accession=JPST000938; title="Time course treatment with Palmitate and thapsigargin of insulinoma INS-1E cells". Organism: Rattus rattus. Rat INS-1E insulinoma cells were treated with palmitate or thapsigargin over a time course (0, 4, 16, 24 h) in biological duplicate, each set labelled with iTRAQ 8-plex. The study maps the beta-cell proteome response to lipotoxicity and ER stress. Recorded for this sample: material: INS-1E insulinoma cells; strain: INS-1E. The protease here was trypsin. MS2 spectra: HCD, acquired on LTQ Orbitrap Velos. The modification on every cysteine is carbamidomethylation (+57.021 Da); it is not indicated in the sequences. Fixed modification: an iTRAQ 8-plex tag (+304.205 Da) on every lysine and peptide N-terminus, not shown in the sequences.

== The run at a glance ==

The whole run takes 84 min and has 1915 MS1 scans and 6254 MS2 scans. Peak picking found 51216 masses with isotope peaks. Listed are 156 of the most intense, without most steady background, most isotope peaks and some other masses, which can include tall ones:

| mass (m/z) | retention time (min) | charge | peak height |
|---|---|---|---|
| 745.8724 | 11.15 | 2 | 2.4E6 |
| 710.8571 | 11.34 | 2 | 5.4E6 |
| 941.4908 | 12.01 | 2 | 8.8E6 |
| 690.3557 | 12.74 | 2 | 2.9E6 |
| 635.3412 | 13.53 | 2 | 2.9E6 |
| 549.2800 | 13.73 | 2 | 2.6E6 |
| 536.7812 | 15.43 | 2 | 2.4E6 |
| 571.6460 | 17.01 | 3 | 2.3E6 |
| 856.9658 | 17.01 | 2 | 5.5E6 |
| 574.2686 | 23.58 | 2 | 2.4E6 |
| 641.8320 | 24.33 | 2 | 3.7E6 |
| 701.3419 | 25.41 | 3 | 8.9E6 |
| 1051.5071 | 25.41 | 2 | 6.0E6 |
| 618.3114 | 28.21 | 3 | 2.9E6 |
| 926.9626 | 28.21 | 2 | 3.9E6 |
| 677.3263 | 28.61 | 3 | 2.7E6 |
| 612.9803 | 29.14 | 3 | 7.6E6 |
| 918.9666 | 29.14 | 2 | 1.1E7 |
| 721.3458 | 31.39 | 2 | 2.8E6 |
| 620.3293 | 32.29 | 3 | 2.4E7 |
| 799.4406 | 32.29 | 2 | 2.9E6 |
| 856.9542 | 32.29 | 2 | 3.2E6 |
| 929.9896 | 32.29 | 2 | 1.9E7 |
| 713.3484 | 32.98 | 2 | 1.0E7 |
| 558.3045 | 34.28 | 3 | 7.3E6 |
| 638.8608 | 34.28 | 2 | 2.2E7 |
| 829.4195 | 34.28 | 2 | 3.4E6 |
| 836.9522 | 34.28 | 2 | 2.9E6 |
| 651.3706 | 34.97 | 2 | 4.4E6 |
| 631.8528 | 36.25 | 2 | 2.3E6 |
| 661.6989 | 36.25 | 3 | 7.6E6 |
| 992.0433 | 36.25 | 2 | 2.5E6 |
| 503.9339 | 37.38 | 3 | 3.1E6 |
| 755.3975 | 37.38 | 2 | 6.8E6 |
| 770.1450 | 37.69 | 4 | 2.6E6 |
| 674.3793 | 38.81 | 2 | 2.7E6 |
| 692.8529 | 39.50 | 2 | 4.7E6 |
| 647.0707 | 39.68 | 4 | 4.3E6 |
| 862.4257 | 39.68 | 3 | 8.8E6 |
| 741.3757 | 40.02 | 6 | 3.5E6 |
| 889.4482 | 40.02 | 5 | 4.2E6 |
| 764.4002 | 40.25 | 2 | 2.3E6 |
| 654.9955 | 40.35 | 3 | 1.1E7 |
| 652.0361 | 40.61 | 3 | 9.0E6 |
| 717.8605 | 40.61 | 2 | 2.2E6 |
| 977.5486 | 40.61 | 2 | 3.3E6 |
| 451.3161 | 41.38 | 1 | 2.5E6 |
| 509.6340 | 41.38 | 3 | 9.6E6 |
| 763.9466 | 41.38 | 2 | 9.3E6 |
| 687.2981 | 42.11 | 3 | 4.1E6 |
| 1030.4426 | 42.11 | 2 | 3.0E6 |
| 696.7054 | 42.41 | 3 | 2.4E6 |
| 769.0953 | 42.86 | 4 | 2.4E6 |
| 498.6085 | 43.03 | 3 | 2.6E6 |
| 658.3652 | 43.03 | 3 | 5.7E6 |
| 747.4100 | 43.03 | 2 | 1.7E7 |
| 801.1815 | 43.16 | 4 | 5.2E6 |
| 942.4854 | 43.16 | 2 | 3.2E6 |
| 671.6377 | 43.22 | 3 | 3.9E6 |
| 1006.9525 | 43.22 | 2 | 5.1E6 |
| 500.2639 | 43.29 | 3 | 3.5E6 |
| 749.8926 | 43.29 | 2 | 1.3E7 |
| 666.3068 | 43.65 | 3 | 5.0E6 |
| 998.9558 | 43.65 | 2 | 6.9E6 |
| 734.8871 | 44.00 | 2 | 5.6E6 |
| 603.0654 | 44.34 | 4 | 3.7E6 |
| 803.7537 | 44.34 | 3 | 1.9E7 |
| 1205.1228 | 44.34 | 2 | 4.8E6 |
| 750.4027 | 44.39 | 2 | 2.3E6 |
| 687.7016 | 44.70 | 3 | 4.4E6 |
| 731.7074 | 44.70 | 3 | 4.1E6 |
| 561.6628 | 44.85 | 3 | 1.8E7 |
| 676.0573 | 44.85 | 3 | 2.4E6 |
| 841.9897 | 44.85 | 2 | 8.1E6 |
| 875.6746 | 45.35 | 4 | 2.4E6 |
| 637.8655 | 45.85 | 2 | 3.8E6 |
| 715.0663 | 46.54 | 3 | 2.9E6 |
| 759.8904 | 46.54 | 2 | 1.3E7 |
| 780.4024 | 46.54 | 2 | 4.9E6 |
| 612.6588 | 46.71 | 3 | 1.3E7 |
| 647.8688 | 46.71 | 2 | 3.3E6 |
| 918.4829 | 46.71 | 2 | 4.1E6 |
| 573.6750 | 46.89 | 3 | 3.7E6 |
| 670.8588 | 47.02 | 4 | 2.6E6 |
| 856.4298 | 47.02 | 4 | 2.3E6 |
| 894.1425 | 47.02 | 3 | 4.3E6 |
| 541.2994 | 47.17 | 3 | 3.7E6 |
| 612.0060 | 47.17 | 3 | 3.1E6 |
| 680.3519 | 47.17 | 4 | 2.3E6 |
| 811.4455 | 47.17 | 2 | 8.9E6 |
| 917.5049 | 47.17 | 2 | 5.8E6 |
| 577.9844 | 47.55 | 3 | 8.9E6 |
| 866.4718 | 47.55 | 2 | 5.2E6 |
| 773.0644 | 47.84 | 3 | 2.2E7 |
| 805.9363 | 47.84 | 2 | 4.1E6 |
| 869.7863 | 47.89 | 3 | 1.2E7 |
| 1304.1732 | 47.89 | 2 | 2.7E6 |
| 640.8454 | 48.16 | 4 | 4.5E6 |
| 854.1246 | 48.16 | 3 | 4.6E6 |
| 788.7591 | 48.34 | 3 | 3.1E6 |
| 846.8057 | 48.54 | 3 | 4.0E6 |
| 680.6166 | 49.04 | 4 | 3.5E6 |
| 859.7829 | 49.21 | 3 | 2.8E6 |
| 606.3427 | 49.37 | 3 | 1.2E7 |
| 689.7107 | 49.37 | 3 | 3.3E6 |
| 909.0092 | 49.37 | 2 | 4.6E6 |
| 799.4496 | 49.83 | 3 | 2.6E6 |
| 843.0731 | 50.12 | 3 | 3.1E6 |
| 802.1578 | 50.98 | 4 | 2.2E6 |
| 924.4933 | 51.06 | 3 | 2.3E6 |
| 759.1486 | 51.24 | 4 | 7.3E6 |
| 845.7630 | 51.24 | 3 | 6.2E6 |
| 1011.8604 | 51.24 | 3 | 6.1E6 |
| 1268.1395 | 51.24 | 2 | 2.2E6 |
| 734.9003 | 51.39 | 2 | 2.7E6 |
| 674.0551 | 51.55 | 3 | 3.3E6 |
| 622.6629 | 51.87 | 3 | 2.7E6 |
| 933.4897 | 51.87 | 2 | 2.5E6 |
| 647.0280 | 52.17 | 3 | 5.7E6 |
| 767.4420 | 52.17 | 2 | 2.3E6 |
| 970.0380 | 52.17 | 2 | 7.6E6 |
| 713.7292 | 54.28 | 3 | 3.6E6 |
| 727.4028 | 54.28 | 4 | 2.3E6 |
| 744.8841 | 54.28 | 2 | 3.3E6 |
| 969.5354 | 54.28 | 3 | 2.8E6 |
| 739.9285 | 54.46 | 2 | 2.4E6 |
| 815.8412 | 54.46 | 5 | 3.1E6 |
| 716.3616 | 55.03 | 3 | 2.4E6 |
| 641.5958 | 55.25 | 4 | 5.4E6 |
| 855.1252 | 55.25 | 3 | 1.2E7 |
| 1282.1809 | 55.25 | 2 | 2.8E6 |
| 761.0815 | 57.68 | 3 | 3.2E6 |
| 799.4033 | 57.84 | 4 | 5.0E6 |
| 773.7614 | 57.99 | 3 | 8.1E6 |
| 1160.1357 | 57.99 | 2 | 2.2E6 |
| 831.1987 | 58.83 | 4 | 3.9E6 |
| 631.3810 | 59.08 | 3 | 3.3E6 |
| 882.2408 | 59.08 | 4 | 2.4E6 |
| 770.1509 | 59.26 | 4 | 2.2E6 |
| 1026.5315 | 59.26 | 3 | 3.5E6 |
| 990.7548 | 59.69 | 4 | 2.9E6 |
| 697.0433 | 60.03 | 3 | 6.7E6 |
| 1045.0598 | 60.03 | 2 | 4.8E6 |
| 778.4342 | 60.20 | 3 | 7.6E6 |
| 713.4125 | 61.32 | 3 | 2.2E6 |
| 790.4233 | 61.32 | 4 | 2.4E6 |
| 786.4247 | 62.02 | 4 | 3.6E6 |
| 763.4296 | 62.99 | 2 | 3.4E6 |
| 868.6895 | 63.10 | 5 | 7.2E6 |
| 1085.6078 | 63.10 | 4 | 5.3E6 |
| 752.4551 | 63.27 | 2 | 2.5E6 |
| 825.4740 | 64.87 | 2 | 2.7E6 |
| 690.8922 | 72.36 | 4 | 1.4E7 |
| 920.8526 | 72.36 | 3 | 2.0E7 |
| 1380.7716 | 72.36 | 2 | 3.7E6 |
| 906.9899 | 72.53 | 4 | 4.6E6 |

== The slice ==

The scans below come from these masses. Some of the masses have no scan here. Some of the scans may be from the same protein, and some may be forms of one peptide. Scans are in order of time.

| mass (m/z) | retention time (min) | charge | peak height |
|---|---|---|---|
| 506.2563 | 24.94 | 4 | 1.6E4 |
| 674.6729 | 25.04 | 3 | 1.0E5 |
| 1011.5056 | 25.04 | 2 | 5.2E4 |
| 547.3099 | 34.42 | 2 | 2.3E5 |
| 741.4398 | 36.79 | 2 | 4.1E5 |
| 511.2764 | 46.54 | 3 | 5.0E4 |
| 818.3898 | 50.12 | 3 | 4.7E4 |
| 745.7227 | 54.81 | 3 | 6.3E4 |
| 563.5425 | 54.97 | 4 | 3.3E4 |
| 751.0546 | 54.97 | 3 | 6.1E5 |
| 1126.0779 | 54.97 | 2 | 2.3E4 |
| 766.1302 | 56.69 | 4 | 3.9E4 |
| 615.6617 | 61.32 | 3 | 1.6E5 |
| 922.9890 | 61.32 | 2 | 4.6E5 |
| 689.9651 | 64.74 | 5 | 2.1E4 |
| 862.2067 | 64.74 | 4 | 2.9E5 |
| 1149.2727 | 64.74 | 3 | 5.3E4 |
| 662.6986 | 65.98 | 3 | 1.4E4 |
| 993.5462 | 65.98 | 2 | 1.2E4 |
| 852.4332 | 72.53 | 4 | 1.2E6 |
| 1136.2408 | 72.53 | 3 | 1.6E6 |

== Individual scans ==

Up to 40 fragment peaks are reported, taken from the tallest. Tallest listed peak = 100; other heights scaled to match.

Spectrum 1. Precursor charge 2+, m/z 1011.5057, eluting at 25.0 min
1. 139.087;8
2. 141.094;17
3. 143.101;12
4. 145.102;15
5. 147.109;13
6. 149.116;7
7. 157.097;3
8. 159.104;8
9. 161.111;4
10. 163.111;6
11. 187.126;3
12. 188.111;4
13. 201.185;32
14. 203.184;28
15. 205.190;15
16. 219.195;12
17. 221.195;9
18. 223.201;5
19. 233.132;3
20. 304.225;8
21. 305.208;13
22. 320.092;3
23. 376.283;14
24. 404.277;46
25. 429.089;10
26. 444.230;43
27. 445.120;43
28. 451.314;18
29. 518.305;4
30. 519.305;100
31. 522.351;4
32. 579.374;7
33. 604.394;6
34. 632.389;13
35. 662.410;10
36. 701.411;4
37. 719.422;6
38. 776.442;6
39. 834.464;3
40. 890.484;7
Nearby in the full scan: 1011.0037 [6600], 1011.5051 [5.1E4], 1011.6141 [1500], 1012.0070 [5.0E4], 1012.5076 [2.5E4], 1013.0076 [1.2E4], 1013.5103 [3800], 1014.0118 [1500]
Fragment matches: 451.314 (y1 +K), 522.351 (y2 +A), 579.374 (y3 +G), 404.277 (b1 +V), 519.305 (b2 +D), 632.389 (b3 +I), 719.422 (b4 +S), 776.442 (b5 +G), 890.484 (b6 +N), 662.410 (y4-CH4SO), 834.464 (y6-CH4SO), 701.411 (b4-H2O), 376.283 (a1), 604.394 (a3), 320.092 (int M(ox)GD), 305.208 (cleaved tag)
Top candidate: VDISGNSM(ox)GDM(ox)GAK 99%
Source protein: Capping protein regulator and myosin 1 linker 1 (Carmil1, A0A8I6A2B1, Rattus norvegicus)

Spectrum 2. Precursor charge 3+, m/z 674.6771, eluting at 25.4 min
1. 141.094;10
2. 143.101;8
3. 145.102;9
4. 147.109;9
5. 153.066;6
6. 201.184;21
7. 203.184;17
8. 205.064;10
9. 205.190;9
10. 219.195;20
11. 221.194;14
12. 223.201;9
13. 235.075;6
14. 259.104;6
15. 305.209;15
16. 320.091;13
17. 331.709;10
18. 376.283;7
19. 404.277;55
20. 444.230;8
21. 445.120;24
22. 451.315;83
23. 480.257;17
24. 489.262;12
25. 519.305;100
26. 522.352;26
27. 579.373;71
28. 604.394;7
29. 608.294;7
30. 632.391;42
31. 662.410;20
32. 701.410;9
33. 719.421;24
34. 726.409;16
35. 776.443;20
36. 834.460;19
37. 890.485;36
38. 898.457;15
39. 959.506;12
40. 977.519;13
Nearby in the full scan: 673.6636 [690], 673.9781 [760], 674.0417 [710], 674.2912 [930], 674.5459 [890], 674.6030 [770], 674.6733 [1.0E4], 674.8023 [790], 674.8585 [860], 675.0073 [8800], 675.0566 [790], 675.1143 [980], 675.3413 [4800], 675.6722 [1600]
The same neutral mass as scan 1, in a different charge state and at about the same time. Shared peaks include scan 1's b2, b3, b4, b5, b6, y1, y2 and y3.
Fragment matches: 451.315 (y1 +K), 522.352 (y2 +A), 579.373 (y3 +G), 726.409 (y4 +M(ox)), 898.457 (y6 +GD), 404.277 (b1 +V), 519.305 (b2 +D), 632.391 (b3 +I), 719.421 (b4 +S), 776.443 (b5 +G), 890.485 (b6 +N), 977.519 (b7 +S), 662.410 (y4-CH4SO), 834.460 (y6-CH4SO), 701.410 (b4-H2O), 959.506 (b7-H2O), 376.283 (a1), 604.394 (a3), 205.064 (int M(ox)G), 235.075 (int SM(ox)), 259.104 (int SGN), 320.091 (int M(ox)GD), 305.209 (cleaved tag)
Top candidate: VDISGNSM(ox)GDM(ox)GAK 99%
Source protein: Capping protein regulator and myosin 1 linker 1 (Carmil1, A0A8I6A2B1, Rattus norvegicus)

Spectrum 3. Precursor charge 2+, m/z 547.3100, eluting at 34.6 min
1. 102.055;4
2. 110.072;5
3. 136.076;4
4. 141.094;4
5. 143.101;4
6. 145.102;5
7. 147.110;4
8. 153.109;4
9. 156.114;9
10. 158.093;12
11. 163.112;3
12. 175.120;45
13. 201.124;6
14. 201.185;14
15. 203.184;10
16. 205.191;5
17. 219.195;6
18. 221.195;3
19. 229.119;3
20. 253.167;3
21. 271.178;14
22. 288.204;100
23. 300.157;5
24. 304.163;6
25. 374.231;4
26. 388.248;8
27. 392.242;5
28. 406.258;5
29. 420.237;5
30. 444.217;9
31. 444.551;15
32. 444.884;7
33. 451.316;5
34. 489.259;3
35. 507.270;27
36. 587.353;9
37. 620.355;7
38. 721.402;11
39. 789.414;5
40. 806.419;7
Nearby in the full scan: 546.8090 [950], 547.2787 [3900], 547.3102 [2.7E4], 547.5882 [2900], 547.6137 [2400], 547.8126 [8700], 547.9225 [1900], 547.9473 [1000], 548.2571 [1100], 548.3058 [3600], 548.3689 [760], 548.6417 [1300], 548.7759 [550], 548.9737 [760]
Fragment matches: 175.120 (y1 +R), 288.204 (y2 +L), 587.353 (y5 +LAD), 392.242 (b1 +S), 507.270 (b2 +D), 620.355 (b3 +L), 806.419 (b5 +AD), 158.093 (y1-NH3), 271.178 (y2-NH3), 229.119 (y4-NH3++), 489.259 (b2-H2O), 300.157 (int DLA)
Top candidate: SDLADLR 80% or SDIADIR 15%
The sequence fits with Ile and with Leu.
Source protein: RAB43, member RAS oncogene family (Isy1, A0A8I5ZL45, Rattus norvegicus)

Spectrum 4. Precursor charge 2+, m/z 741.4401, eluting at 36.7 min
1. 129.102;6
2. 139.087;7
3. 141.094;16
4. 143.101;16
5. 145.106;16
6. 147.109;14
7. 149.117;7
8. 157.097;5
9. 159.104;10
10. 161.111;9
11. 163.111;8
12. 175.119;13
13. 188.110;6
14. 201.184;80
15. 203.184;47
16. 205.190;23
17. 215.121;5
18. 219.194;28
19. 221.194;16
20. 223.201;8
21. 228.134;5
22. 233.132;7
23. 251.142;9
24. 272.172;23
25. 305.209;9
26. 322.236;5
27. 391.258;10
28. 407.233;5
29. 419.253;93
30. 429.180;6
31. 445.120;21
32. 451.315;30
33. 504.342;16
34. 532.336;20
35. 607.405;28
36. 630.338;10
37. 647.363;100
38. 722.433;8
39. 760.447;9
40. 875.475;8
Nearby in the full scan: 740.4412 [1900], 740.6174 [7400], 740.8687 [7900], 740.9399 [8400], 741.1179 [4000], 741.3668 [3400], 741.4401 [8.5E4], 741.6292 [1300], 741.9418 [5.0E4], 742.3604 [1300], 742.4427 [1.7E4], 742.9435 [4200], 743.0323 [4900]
Fragment matches: no ion series assigned
Top candidate: unidentified

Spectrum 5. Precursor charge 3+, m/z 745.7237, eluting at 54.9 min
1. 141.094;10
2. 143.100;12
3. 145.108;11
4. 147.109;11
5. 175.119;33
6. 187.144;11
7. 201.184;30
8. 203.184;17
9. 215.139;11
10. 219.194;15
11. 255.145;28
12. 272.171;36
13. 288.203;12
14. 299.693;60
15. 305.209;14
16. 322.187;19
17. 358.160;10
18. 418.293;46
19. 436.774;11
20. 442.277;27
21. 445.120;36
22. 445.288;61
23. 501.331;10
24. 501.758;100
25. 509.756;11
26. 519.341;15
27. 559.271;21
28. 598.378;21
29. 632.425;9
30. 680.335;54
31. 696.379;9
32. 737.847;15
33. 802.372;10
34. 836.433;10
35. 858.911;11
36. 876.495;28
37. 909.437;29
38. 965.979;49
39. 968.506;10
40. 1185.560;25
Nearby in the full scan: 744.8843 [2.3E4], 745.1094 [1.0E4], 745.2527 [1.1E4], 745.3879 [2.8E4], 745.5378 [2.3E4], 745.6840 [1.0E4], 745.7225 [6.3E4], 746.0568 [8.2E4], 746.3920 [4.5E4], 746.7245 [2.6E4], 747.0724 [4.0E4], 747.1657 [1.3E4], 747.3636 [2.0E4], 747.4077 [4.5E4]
Fragment matches: 175.119 (y1 +R), 272.171 (y2 +P), 442.277 (y4 +GI), 598.378 (y5 +R), 299.693 (y5++), 501.758 (y8++ +SW(ox)D), 559.271 (y9++ +D), 680.335 (y11++ +LE), 737.847 (y12++ +D), 802.372 (y13++ +E), 858.911 (y14++ +L), 909.437 (y15++ +T), 418.293 (b1 +L), 519.341 (b2 +T), 632.425 (b3 +L), 876.495 (b5 +ED), 255.145 (y2-NH3), 696.379 (y6-NH3), 501.331 (b2-H2O), 187.144 (int TL-CO), 215.139 (int TL), 358.160 (int LED), 305.209 (cleaved tag)
Top candidate: LTLEDLEDSW(ox)DRGIPR 70% or something unlisted 30%
Source protein: Pre-mRNA-processing-splicing factor 8 (Prpf8, G3V6H2, Rattus norvegicus), if the peptide is right

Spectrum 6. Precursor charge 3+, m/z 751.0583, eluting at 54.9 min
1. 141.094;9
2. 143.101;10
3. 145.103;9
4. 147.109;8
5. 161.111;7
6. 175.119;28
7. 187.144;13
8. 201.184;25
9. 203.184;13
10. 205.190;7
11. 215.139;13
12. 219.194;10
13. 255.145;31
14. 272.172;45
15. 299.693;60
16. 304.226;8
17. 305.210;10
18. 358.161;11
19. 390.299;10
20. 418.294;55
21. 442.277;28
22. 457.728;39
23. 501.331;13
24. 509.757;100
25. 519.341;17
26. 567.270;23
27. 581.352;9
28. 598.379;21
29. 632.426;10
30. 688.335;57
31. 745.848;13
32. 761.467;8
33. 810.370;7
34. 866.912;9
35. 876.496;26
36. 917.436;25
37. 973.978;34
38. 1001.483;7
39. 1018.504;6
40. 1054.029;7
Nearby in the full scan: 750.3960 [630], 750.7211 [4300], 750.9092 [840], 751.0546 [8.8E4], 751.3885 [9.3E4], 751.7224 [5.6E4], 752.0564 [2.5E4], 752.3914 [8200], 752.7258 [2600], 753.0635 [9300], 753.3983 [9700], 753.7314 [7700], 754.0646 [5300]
Fragment matches: 175.119 (y1 +R), 272.172 (y2 +P), 442.277 (y4 +GI), 598.379 (y5 +R), 299.693 (y5++), 1018.504 (y8 +SW(diox)D), 509.757 (y8++), 567.270 (y9++ +D), 688.335 (y11++ +LE), 745.848 (y12++ +D), 810.370 (y13++ +E), 866.912 (y14++ +L), 917.436 (y15++ +T), 418.294 (b1 +L), 519.341 (b2 +T), 632.426 (b3 +L), 761.467 (b4 +E), 876.496 (b5 +D), 255.145 (y2-NH3), 581.352 (y5-NH3), 457.728 (y7-NH3++), 1001.483 (y8-NH3), 501.331 (b2-H2O), 390.299 (a1), 187.144 (int TL-CO), 215.139 (int TL), 358.161 (int LED), 305.210 (cleaved tag)
Top candidate: LTLEDLEDSW(diox)DRGIPR 85% or something unlisted 15%
Source protein: Pre-mRNA-processing-splicing factor 8 (Prpf8, G3V6H2, Rattus norvegicus)

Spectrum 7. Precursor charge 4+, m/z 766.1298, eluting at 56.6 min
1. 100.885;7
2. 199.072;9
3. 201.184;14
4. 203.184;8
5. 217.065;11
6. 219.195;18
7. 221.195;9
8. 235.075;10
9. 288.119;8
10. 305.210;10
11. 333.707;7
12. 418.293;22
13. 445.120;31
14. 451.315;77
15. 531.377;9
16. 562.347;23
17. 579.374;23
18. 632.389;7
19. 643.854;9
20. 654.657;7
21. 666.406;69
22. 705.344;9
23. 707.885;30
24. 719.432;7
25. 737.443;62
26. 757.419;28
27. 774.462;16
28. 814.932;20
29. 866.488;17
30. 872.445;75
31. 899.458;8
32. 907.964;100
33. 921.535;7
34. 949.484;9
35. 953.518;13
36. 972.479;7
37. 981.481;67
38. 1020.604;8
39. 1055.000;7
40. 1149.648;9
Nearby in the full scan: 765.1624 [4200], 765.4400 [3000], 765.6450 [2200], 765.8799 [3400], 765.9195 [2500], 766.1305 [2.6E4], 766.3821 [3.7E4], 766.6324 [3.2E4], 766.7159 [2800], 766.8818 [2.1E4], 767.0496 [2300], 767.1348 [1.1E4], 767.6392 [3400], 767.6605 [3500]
Fragment matches: 451.315 (y1 +K), 579.374 (y2 +Q), 666.406 (y3 +S), 333.707 (y3++), 737.443 (y4 +A), 866.488 (y5 +E), 953.518 (y6 +S), 418.293 (b1 +I), 531.377 (b2 +L), 774.462 (b4 +QD), 921.535 (b5 +F), 1020.604 (b6 +V), 1149.648 (b7 +E), 643.854 (b8++ +H), 707.885 (b9++ +Q), 757.419 (b10++ +V), 814.932 (b11++ +D), 872.445 (b12++ +D), 907.964 (b13++ +A), 981.481 (b14++ +M(ox)), 1055.000 (b15++ +M(ox)), 562.347 (y2-NH3), 719.432 (y4-H2O), 899.458 (b13-NH3++), 972.479 (b14-H2O++), 217.065 (int M(ox)S-H2O), 235.075 (int M(ox)S), 288.119 (int SEA), 305.210 (cleaved tag)
Top candidate: ILQDFVEHQVDDAM(ox)M(ox)SEASQK 99%
Source protein: Asparagine synthetase [glutamine-hydrolyzing] (Asns, P49088, Rattus norvegicus)

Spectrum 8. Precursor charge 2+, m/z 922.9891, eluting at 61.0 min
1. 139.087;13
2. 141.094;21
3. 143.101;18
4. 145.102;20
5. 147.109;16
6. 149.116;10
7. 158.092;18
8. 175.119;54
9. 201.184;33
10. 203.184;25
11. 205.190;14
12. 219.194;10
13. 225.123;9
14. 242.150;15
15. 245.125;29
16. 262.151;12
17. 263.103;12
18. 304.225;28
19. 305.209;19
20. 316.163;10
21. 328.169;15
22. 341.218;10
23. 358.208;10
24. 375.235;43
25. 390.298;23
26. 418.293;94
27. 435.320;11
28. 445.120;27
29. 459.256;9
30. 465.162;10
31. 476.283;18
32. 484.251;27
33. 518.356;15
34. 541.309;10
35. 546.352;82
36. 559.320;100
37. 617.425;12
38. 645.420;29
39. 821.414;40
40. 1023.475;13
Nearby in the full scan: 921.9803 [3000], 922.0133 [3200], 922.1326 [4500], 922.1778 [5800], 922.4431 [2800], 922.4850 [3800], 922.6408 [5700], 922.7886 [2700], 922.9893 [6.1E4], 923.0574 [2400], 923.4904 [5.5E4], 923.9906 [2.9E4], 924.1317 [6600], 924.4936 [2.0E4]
Fragment matches: 175.119 (y1 +R), 262.151 (y2 +S), 375.235 (y3 +L), 476.283 (y4 +T), 418.293 (b1 +L), 546.352 (b2 +Q), 645.420 (b3 +V), 158.092 (y1-NH3), 245.125 (y2-NH3), 358.208 (y3-NH3), 459.256 (y4-NH3), 559.320 (y5-CH4SO), 821.414 (y7-CH4SO), 1023.475 (y9-CH4SO), 390.298 (a1), 518.356 (a2), 617.425 (a3), 263.103 (int DF), 341.218 (int QVI), 465.162 (int SDFD), 305.209 (cleaved tag)
Top candidate: LQVISDFDM(ox)TLSR 99%
Source protein: 7-methylguanosine phosphate-specific 5'-nucleotidase (Nt5c3b, Q6AYP7, Rattus norvegicus)

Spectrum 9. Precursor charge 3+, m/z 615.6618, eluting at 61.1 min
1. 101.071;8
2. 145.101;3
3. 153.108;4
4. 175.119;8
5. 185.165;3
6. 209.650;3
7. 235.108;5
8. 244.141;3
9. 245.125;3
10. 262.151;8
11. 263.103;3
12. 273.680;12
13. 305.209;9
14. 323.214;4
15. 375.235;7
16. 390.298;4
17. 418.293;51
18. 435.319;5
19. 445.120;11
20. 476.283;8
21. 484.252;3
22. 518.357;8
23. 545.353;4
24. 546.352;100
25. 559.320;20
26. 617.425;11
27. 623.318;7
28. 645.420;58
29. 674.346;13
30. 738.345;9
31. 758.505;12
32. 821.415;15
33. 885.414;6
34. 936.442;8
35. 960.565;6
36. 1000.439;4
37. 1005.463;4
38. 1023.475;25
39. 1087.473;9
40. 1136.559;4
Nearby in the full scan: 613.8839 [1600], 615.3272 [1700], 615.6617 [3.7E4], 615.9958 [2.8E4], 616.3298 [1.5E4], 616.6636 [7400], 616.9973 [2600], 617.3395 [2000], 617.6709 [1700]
Same neutral mass as scan 8, at another charge and at about the same time. The peaks in common include that scan's b1, b2, b3, y1, y2, y3 and y4.
Fragment matches: 175.119 (y1 +R), 262.151 (y2 +S), 375.235 (y3 +L), 476.283 (y4 +T), 623.318 (y5 +M(ox)), 738.345 (y6 +D), 885.414 (y7 +F), 1000.439 (y8 +D), 1087.473 (y9 +S), 418.293 (b1 +L), 546.352 (b2 +Q), 645.420 (b3 +V), 758.505 (b4 +I), 960.565 (b6 +SD), 244.141 (y2-H2O), 245.125 (y2-NH3), 559.320 (y5-CH4SO), 674.346 (y6-CH4SO), 821.415 (y7-CH4SO), 936.442 (y8-CH4SO), 1023.475 (y9-CH4SO), 1136.559 (y10-CH4SO), 390.298 (a1), 518.357 (a2), 617.425 (a3), 235.108 (int DF-CO), 263.103 (int DF), 101.071 (immonium Q), 305.209 (cleaved tag)
Top candidate: LQVISDFDM(ox)TLSR 99%
Source protein: 7-methylguanosine phosphate-specific 5'-nucleotidase (Nt5c3b, Q6AYP7, Rattus norvegicus)

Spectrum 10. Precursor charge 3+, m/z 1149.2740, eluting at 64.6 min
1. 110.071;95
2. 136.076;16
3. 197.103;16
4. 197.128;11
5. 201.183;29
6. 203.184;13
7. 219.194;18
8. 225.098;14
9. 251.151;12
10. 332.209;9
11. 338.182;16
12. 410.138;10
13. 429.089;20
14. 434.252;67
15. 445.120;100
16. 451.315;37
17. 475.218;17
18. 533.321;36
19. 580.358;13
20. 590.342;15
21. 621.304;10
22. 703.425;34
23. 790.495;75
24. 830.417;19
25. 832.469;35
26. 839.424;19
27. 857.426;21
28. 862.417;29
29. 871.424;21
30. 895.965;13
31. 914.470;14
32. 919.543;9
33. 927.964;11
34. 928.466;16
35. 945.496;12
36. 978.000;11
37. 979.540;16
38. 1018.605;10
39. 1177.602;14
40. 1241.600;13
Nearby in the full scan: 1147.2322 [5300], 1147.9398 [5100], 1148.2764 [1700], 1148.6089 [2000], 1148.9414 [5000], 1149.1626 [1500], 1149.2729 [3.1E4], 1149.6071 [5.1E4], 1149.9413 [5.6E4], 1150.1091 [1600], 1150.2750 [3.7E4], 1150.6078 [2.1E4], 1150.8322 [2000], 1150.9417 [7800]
Fragment matches: 451.315 (y1 +K), 580.358 (y2 +E), 790.495 (y4 +PL), 919.543 (y5 +E), 1018.605 (y6 +V), 434.252 (b1 +E), 533.321 (b2 +V), 590.342 (b3 +G), 703.425 (b4 +I), 832.469 (b5 +E), 979.540 (b6 +F), 1241.600 (b8 +M(ox)D), 871.424 (b12++), 927.964 (b13++ +L), 1177.602 (b8-CH4SO), 862.417 (b12-H2O++), 197.103 (int SH-CO), 197.128 (int VP), 225.098 (int SH), 251.151 (int HL), 338.182 (int SHL), 410.138 (int FM(ox)D), 475.218 (int PVYD), 110.071 (immonium H), 136.076 (immonium Y), 928.466 (b13++ isotope)
Top candidate: EVGIEFM(ox)DLYSHLVPVYDVEPLEK 99%
Source protein: Pre-mRNA-processing-splicing factor 8 (Prpf8, G3V6H2, Rattus norvegicus)

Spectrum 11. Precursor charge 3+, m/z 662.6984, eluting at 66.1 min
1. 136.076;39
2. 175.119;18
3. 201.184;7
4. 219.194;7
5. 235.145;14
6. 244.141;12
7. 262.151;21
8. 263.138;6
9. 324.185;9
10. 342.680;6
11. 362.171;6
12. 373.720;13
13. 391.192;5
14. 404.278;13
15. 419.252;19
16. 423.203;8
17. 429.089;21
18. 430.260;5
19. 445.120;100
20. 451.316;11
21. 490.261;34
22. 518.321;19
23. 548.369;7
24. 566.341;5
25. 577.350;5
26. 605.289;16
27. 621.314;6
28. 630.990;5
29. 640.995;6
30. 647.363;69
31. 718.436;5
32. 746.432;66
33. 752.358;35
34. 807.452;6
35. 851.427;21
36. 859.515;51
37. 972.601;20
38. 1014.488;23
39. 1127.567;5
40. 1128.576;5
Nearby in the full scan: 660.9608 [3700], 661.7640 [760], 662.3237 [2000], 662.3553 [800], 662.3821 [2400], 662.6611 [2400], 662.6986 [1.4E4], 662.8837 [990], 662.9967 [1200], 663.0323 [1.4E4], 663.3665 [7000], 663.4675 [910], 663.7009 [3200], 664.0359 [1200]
Fragment matches: 175.119 (y1 +R), 262.151 (y2 +S), 391.192 (y3 +E), 490.261 (y4 +V), 605.289 (y5 +D), 752.358 (y6 +F), 851.427 (y7 +V), 1014.488 (y8 +Y), 1127.567 (y9 +I), 419.252 (b1 +N), 518.321 (b2 +V), 647.363 (b3 +E), 746.432 (b4 +V), 859.515 (b5 +L), 972.601 (b6 +I), 244.141 (y2-H2O), 718.436 (a4), 235.145 (int YV-CO), 263.138 (int YV), 362.171 (int VFD), 136.076 (immonium Y), 1128.576 (y9 isotope)
Top candidate: NVEVLIYVFDVESR 99%
Source protein: Ras-related GTP-binding protein A (Rraga, Q63486, Rattus norvegicus) (or a close relative)

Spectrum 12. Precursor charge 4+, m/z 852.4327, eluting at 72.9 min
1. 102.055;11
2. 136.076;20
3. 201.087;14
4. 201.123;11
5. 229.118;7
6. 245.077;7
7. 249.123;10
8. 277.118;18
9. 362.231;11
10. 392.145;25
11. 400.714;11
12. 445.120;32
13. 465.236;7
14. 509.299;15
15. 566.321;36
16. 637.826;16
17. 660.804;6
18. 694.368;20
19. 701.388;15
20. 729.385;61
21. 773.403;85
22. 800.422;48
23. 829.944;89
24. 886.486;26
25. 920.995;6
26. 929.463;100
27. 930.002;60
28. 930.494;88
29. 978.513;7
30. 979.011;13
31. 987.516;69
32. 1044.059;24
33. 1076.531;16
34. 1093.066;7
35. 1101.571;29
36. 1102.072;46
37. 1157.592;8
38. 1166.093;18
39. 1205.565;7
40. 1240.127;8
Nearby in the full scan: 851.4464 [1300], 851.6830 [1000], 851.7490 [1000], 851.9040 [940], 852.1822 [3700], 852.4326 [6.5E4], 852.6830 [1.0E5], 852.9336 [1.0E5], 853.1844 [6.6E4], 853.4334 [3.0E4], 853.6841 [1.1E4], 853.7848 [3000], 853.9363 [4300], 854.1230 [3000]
Fragment matches: 637.826 (y11++), 694.368 (y12++ +L), 773.403 (y14++ +SA), 829.944 (y15++ +L), 886.486 (y16++ +L), 930.002 (y17++ +S), 987.516 (y18++ +D), 1044.059 (y19++ +L), 1101.571 (y20++ +D), 1166.093 (y21++ +E), 362.231 (b1 +G), 509.299 (b2 +F), 566.321 (b3 +G), 729.385 (b4 +Y), 800.422 (b5 +A), 929.463 (b6 +E), 1076.531 (b7 +F), 1205.565 (b8 +E), 920.995 (y17-H2O++), 978.513 (y18-H2O++), 979.011 (y18-NH3++), 1093.066 (y20-NH3++), 701.388 (a4), 201.087 (int AE), 201.123 (int SL), 229.118 (int DL), 245.077 (int ED), 249.123 (int EF-CO), 277.118 (int EF), 392.145 (int FED), 102.055 (immonium E), 136.076 (immonium Y), 930.494 (y17++ isotope), 1102.072 (y20++ isotope)
Top candidate: GFGYAEFEDLDSLLSALSLNEESLGNRR 99%
Source protein: Eukaryotic translation initiation factor 4B (Eif4b, Q5RKG9, Rattus norvegicus)

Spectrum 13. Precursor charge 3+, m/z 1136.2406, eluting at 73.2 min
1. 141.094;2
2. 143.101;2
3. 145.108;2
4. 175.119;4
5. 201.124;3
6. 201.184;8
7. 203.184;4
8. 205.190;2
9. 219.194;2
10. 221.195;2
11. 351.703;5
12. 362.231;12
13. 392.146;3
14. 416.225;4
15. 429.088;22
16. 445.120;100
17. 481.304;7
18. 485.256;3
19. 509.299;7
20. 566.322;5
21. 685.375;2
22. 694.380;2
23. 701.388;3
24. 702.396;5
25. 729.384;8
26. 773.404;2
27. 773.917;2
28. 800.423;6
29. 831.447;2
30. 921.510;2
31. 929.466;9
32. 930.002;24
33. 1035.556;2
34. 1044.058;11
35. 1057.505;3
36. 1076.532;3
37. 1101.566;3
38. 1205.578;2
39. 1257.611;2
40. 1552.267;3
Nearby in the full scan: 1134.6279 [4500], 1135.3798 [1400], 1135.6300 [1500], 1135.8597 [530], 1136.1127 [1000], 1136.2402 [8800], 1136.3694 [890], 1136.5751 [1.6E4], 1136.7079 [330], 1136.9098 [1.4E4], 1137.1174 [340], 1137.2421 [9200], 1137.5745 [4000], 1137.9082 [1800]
Same neutral mass as scan 12, in a different charge state and at about the same time. The peaks in common include scan 12's b5, b6, b7, b8, y14++, y17++, y19++ and y20++.
Fragment matches: 175.119 (y1 +R), 702.396 (y6), 351.703 (y6++), 831.447 (y7 +E), 416.225 (y7++), 773.404 (y14++), 930.002 (y17++ +SLL), 1044.058 (y19++ +LD), 1101.566 (y20++ +D), 362.231 (b1 +G), 509.299 (b2 +F), 566.322 (b3 +G), 729.384 (b4 +Y), 800.423 (b5 +A), 929.466 (b6 +E), 1076.532 (b7 +F), 1205.578 (b8 +E), 485.256 (y4-NH3), 685.375 (y6-NH3), 1057.505 (y9-NH3), 1257.611 (y11-NH3), 1035.556 (y19-NH3++), 481.304 (a2), 701.388 (a4), 201.124 (int SL), 392.146 (int FED), 773.917 (y14++ isotope)
Top candidate: GFGYAEFEDLDSLLSALSLNEESLGNRR 99%
Source protein: Eukaryotic translation initiation factor 4B (Eif4b, Q5RKG9, Rattus norvegicus)

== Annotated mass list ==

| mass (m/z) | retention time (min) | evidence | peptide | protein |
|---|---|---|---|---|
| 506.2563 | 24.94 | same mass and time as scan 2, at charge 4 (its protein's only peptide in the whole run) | VDISGNSM(ox)GDM(ox)GAK | Carmil1 (rests on one peptide) |
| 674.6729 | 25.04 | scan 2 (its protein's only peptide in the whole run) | VDISGNSM(ox)GDM(ox)GAK | Carmil1 (rests on one peptide) |
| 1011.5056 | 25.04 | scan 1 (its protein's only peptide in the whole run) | VDISGNSM(ox)GDM(ox)GAK | Carmil1 (rests on one peptide) |
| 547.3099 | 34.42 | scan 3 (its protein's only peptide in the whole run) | SDLADLR (I or L uncertain) | Isy1 (rests on one peptide) |
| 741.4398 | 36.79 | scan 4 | unassigned | - |
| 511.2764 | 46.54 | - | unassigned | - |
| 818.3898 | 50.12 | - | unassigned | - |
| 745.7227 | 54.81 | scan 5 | LTLEDLEDSW(ox)DRGIPR (uncertain) | Prpf8, if the peptide is right |
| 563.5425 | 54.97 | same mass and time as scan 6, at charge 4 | LTLEDLEDSW(diox)DRGIPR | Prpf8 |
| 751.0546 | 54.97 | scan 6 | LTLEDLEDSW(diox)DRGIPR | Prpf8 |
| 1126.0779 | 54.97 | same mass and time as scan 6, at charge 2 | LTLEDLEDSW(diox)DRGIPR | Prpf8 |
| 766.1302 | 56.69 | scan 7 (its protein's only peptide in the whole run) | ILQDFVEHQVDDAM(ox)M(ox)SEASQK | Asns (rests on one peptide) |
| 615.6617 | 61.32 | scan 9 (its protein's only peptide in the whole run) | LQVISDFDM(ox)TLSR | Nt5c3b (rests on one peptide) |
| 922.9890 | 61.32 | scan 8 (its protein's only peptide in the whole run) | LQVISDFDM(ox)TLSR | Nt5c3b (rests on one peptide) |
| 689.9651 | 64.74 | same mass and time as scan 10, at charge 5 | EVGIEFM(ox)DLYSHLVPVYDVEPLEK | Prpf8 |
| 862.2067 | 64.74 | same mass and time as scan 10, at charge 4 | EVGIEFM(ox)DLYSHLVPVYDVEPLEK | Prpf8 |
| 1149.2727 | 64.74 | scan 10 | EVGIEFM(ox)DLYSHLVPVYDVEPLEK | Prpf8 |
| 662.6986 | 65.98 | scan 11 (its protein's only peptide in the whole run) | NVEVLIYVFDVESR | Rraga (or a close relative) (rests on one peptide) |
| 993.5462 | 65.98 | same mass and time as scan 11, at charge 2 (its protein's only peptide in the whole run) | NVEVLIYVFDVESR | Rraga (or a close relative) (rests on one peptide) |
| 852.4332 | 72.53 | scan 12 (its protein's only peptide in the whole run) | GFGYAEFEDLDSLLSALSLNEESLGNRR | Eif4b (rests on one peptide) |
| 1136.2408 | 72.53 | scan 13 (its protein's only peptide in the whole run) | GFGYAEFEDLDSLLSALSLNEESLGNRR | Eif4b (rests on one peptide) |

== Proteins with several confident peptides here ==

- Scans 6 and 10: 2 peptides of Pre-mRNA-processing-splicing factor 8 (Prpf8, G3V6H2, Rattus norvegicus). These scans cover residues 893-916 and 1403-1418 of its 2335 residues. Scan 5 may belong here too.